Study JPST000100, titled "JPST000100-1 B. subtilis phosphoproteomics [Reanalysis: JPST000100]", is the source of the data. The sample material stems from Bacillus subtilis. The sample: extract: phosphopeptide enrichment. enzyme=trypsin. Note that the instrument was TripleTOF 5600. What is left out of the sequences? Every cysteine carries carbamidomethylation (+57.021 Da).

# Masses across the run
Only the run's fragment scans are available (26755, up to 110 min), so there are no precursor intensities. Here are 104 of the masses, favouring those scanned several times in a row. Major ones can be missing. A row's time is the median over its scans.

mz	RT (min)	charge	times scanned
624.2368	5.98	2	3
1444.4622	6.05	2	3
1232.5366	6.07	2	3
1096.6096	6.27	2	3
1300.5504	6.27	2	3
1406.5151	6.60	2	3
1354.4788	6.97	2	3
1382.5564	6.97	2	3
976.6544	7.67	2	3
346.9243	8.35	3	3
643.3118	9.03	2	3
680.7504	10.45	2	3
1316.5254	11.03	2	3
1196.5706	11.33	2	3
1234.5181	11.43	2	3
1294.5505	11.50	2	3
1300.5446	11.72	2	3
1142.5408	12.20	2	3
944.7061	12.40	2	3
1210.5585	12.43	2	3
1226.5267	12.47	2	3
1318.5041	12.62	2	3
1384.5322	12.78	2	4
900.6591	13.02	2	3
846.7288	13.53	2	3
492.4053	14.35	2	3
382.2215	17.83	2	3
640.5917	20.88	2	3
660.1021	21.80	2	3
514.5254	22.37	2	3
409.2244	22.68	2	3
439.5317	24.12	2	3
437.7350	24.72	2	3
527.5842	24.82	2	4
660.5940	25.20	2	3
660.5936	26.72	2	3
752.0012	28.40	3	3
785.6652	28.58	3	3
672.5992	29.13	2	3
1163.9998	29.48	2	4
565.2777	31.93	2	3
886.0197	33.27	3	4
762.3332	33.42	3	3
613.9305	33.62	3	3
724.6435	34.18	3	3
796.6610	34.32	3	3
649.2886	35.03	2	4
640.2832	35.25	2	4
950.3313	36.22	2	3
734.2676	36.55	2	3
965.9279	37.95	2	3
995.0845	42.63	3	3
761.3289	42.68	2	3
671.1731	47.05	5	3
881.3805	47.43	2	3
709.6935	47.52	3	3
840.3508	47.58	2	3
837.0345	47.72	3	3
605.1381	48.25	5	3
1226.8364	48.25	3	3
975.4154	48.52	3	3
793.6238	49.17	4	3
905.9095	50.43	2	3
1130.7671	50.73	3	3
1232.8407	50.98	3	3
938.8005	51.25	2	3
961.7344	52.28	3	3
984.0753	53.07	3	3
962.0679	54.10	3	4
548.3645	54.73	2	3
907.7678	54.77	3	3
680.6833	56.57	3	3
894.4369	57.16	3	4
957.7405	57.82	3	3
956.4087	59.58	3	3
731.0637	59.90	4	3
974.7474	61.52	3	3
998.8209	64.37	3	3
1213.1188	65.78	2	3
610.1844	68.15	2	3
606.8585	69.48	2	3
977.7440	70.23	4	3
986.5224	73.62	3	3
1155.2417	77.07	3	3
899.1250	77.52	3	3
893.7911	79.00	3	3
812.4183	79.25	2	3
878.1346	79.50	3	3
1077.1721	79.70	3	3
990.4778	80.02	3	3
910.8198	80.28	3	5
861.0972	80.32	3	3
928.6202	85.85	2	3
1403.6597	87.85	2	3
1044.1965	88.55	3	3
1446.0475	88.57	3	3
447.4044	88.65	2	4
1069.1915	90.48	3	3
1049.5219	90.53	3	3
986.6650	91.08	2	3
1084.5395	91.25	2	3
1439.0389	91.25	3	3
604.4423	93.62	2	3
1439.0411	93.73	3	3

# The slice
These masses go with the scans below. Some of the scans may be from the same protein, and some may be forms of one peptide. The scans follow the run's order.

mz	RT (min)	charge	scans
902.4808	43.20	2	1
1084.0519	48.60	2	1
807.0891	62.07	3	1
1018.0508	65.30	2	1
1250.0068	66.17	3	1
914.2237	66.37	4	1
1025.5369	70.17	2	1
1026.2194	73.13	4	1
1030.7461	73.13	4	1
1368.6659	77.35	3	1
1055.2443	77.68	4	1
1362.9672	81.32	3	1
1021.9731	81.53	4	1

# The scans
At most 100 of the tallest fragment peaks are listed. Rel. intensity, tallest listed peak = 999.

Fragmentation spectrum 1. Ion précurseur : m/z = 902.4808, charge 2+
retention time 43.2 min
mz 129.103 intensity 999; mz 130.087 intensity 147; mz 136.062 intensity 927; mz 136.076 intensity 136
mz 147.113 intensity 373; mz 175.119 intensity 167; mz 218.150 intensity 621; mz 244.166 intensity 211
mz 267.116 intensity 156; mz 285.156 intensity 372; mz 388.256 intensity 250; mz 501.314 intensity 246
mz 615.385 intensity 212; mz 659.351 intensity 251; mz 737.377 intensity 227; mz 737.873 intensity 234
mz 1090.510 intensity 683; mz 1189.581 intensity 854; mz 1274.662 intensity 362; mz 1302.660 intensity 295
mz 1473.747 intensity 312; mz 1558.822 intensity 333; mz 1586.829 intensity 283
Fragment assignments:
y1-H2O	129.103
y1-NH3	130.087
y1	147.113
y2	218.150
LNG internal	285.156
y4	388.256
y6	615.385
b7	659.351
b16²⁺	737.377
b16²⁺ iso1	737.873
b12	1090.510
b13	1189.581
b14	1302.660
b16	1473.747
a17	1558.822
b17	1586.829
Likeliest peptide: GSSLASRASSGEVLNGLAK, 90%

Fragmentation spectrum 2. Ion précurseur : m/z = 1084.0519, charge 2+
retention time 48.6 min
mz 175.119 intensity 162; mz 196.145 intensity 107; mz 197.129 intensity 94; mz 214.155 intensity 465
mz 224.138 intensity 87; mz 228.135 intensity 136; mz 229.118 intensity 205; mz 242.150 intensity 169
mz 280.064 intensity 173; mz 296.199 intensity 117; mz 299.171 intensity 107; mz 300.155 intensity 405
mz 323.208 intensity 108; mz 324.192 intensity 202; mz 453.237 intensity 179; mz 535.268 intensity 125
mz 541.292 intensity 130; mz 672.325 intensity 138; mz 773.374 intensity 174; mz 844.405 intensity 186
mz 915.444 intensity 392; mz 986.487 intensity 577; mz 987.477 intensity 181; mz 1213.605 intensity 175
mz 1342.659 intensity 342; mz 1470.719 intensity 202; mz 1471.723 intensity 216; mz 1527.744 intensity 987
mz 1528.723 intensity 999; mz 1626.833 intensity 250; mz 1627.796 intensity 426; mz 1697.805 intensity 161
Fragment assignments:
y1	175.119
a2	214.155
b2-H2O	224.138
NI internal	228.135
VE internal	229.118
b2	242.150
NIA internal	299.171
VEA internal	300.155
b3-H2O	323.208
b3-NH3	324.192
b4-NH3	453.237
y4	535.268
b5	541.292
y5	672.325
y6	773.374
y7	844.405
y8	915.444
y9	986.487
y11	1213.605
y12	1342.659
y14	1470.719
y14 iso1	1471.723
y15	1527.744
y16	1626.833
Likeliest peptide: QIVEAVGGAENIAAATHCVTR, 99%

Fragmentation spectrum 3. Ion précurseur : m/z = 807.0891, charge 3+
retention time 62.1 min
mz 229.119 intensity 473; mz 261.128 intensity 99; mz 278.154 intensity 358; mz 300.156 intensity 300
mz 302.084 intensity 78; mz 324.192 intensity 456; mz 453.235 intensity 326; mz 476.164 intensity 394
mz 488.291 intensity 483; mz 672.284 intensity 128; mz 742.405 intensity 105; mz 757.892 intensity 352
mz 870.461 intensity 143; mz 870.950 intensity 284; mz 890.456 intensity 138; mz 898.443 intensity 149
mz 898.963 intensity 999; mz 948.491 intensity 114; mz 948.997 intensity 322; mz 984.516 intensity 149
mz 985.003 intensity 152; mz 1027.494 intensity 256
Fragment assignments:
VEA internal	300.156
b3	324.192
b4	453.235
y16²⁺	870.461
y17-NH3²⁺	890.456
y17²⁺	898.963
y18²⁺	948.491
Likeliest peptide: [-17.0265]-QIVEAVGGAENIAAATHCVTRLR, 60%

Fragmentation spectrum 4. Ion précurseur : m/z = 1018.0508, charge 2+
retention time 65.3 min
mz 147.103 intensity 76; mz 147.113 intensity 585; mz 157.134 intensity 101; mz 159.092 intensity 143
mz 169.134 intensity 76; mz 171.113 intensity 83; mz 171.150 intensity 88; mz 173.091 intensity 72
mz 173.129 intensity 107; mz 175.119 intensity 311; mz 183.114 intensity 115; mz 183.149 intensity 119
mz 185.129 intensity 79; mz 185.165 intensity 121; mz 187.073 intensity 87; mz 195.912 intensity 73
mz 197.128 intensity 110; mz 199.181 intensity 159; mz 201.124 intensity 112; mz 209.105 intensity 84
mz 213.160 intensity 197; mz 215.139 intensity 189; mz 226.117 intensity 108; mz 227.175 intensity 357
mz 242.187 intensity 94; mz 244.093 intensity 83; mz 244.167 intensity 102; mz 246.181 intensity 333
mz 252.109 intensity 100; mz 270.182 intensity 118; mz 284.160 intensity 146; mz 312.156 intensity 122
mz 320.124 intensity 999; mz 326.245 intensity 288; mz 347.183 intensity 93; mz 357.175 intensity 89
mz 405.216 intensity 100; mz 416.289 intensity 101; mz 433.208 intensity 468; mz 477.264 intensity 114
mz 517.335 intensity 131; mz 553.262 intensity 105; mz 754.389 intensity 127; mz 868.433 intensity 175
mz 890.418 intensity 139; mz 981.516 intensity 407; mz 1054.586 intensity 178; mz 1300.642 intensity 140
Fragment assignments:
y1	147.113
LA-CO internal	157.134
AV internal	171.113
TA internal	173.091
IS-CO internal	173.129
IS-H2O internal	183.114
LA internal	185.129
LT-H2O internal	197.128
LL-CO internal	199.181
IS internal	201.124
AH internal	209.105
LT internal	215.139
LL internal	227.175
y2	246.181
HN internal	252.109
AVV internal	270.182
b3	320.124
a4	405.216
y4	416.289
b4	433.208
y5	517.335
b7	754.389
b8	868.433
b9	981.516
y10	1054.586
b12-H2O	1300.642
Likeliest peptide: DGFLLAHNISSYSLTAVVK, 99%

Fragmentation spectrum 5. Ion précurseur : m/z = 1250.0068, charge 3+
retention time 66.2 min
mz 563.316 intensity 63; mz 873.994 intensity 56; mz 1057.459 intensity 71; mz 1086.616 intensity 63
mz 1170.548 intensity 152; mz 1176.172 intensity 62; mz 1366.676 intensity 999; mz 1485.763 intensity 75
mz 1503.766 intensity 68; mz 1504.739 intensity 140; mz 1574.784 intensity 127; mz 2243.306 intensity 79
Fragment assignments:
b5	563.316
y8	1057.459
y9	1170.548
y11	1366.676
y13	1574.784
Likeliest peptide: YGTKLTITHFVSRAAVLALQAHPVLNSFYQNER at M+3, 55%

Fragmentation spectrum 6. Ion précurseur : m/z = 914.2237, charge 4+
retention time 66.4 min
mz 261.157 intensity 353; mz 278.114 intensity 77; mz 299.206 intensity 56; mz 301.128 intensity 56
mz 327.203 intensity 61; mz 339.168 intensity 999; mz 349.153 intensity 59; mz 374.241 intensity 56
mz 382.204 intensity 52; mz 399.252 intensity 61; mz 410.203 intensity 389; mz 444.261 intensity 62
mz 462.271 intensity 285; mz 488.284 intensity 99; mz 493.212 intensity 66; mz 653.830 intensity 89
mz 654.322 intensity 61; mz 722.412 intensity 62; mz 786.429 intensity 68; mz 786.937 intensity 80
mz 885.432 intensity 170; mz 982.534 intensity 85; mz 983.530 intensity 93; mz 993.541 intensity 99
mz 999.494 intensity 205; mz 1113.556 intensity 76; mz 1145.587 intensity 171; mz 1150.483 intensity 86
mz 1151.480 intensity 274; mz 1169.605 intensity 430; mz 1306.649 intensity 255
Fragment assignments:
y2	261.157
YN internal	278.114
b3	299.206
YH internal	301.128
NSF internal	349.153
y3	374.241
b4-H2O	444.261
b4	462.271
y4	488.284
y11²⁺	653.830
b12²⁺	722.412
b13²⁺	786.429
b13²⁺ iso1	786.937
y7	885.432
b17²⁺	993.541
y8	999.494
y10	1169.605
y11	1306.649
Likeliest peptide: VAKYNQLLRIEDQLAETAQYHGINSFYNLNK, 90%

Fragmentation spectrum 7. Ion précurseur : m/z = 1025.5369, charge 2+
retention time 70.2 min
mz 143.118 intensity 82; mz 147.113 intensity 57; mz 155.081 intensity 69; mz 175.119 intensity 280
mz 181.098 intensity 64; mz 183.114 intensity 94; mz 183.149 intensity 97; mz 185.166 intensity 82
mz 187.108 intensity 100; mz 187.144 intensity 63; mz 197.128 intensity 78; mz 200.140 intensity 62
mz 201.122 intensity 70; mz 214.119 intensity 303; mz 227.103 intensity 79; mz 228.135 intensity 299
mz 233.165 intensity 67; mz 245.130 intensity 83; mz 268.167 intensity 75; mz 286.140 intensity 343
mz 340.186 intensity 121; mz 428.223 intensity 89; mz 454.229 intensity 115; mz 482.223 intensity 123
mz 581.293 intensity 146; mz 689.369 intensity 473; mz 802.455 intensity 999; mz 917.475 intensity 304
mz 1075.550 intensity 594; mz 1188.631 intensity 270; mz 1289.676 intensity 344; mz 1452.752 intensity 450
Fragment assignments:
a2	143.118
y1	175.119
IS-H2O internal	183.114
IS internal	201.122
VN internal	214.119
PF internal	245.130
b3	286.140
y4-NH3	428.223
b5-NH3	482.223
b6-NH3	581.293
y6	689.369
y7	802.455
y8	917.475
y10	1075.550
y11	1188.631
y12	1289.676
y13	1452.752
Likeliest peptide: LGDVNVYTISADLPFAQAR, 99%

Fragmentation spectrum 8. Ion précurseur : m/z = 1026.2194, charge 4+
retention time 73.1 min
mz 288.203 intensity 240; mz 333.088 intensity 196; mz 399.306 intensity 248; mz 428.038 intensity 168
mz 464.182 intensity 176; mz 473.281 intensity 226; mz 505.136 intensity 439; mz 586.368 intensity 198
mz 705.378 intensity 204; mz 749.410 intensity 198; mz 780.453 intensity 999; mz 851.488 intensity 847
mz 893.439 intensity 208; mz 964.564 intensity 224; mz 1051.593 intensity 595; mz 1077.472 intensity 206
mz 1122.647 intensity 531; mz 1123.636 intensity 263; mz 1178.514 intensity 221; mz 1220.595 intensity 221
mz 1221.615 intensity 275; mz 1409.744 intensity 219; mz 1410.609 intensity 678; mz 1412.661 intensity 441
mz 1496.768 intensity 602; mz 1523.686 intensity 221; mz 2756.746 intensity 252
Fragment assignments:
CGD internal	333.088
b4	464.182
y4	473.281
y5	586.368
y14²⁺	705.378
y7	780.453
y8	851.488
y9	964.564
y10	1051.593
b9	1077.472
y11	1122.647
b10	1178.514
y14	1409.744
b12-H2O	1410.609
y15	1496.768
b13-H2O	1523.686
Likeliest peptide: DSFNVVDHYTYSICGDGDLM[+15.9949]EGISSEAASLAGHLQLGR at M+1, 90%

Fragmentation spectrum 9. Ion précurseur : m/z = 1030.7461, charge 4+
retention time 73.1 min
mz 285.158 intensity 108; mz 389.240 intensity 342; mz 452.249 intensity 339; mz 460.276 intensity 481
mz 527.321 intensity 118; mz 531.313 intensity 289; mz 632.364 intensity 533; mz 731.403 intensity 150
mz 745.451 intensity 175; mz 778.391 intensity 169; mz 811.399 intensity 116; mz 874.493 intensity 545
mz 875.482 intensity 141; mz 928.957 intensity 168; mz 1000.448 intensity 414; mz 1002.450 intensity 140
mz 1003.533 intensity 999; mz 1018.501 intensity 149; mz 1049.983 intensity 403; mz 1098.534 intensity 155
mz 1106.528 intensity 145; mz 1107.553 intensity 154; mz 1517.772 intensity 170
Fragment assignments:
y3	389.240
y4	460.276
y5	531.313
y6	632.364
y7	745.451
y8	874.493
b16²⁺	1000.448
y9	1003.533
b17²⁺	1049.983
b18²⁺	1106.528
Likeliest peptide: SFSENVKQRFEAM[+15.9949]NWEVLYVEDGNNIEELTAAIEK at M+1, 55%; alternatively SFSENVKQRFEAM[+15.9949]NWEVLYVEDGN[+0.9840]NIEELTAAIEK, 20%; alternatively SFSENVKQRFEAM[+15.9949]NWEVLYVEDGNN[+0.9840]IEELTAAIEK, 15%

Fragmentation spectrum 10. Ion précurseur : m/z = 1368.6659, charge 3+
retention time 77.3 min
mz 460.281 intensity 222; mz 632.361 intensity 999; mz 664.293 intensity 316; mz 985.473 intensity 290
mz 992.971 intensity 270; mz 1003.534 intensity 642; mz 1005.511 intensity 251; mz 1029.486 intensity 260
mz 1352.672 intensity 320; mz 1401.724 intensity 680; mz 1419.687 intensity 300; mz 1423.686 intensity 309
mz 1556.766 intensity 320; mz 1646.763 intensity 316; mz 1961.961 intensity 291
Fragment assignments:
y4	460.281
y6	632.361
b6	664.293
y9	1003.534
b11	1352.672
y13	1401.724
b12	1423.686
Likeliest peptide: SFSENVKQRFEAMNWEVLYVEDGNNIEELTAAIEK at M+1, 55%

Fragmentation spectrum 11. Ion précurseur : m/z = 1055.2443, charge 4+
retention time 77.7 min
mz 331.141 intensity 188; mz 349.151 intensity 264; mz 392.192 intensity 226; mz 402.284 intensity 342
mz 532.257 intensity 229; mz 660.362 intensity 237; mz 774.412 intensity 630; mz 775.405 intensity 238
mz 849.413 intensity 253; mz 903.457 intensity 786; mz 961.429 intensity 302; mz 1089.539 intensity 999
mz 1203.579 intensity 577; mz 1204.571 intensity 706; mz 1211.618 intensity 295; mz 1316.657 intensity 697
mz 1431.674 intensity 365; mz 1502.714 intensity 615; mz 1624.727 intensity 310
Fragment assignments:
b4-H2O	331.141
b4	349.151
y3	402.284
y5	660.362
y6	774.412
y7	903.457
y8	1089.539
y9	1203.579
y10	1316.657
y11	1431.674
y12	1502.714
Likeliest peptide: FGGSAWELDEASGEYYLHLFDVTQADLNWENEEVRK, 65%; alternatively FGGSAWELDEASGQYYLHLFDVTQADLNWENEEVRK at M+1, 25%

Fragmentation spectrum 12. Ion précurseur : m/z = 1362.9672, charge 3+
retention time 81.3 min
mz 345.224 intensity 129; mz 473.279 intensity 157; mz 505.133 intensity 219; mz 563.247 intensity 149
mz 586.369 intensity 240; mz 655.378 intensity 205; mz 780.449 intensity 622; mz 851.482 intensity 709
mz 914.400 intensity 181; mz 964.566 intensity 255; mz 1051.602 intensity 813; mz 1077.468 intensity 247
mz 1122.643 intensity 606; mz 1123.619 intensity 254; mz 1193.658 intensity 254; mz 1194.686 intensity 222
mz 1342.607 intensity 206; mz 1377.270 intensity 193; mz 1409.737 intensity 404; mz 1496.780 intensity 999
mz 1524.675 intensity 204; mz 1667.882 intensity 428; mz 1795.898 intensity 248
Fragment assignments:
y3	345.224
y4	473.279
b5	563.247
y5	586.369
y7	780.449
y8	851.482
b8	914.400
y9	964.566
y10	1051.602
b9	1077.468
y11	1122.643
y12	1193.658
y14	1409.737
y15	1496.780
b13-NH3	1524.675
y18	1795.898
Likeliest peptide: DSFNVVDHYTYSICGDGDLMEGISSEAASLAGHLQLGR at M+2, 90%

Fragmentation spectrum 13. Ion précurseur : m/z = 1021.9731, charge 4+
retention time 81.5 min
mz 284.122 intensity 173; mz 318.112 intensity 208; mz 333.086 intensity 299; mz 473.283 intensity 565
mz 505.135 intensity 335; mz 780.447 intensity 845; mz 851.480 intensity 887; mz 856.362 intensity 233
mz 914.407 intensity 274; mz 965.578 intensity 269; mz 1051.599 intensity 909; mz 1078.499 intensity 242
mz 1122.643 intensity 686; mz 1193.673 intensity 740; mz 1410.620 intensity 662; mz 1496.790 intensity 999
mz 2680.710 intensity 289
Fragment assignments:
MEG internal	318.112
CGD internal	333.086
y4	473.283
y7	780.447
y8	851.480
b8	914.407
y10	1051.599
y11	1122.643
y12	1193.673
y15	1496.790
Likeliest peptide: DSFNVVDHYTYSICGDGDLMEGISSEAASLAGHLQLGR, 60%

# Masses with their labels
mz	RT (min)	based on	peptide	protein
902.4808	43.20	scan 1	GSSLASRASSGEVLNGLAK	tkt
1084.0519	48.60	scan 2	QIVEAVGGAENIAAATHCVTR	treP
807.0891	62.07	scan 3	[-17.0265]-QIVEAVGGAENIAAATHCVTRLR (uncertain)	treP, if the peptide is right
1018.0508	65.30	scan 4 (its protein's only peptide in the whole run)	DGFLLAHNISSYSLTAVVK	fabI (rests on one peptide)
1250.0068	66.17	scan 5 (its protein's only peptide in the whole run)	YGTKLTITHFVSRAAVLALQAHPVLNSFYQNER at M+3 (uncertain)	acoC, if the peptide is right (rests on one peptide)
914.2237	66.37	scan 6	VAKYNQLLRIEDQLAETAQYHGINSFYNLNK	eno
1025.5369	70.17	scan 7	LGDVNVYTISADLPFAQAR	tpx
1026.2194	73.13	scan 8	DSFNVVDHYTYSICGDGDLM[+15.9949]EGISSEAASLAGHLQLGR at M+1	tkt
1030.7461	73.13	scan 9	SFSENVKQRFEAM[+15.9949]NWEVLYVEDGNNIEELTAAIEK at M+1 (uncertain)	tkt
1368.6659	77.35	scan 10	SFSENVKQRFEAMNWEVLYVEDGNNIEELTAAIEK at M+1 (uncertain)	tkt, if the peptide is right
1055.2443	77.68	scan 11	FGGSAWELDEASGEYYLHLFDVTQADLNWENEEVRK (uncertain)	treA (or a close relative), if the peptide is right
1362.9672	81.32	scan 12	DSFNVVDHYTYSICGDGDLMEGISSEAASLAGHLQLGR at M+2	tkt
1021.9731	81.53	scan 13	DSFNVVDHYTYSICGDGDLMEGISSEAASLAGHLQLGR (uncertain)	tkt, if the peptide is right

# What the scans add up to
- Scans 1, 8, 9 and 12: 3 peptides of Transketolase (tkt, P45694). These scans cover residues 141-178, 197-231 and 351-369 of its 667 residues. Scans 10 and 13 may belong here too.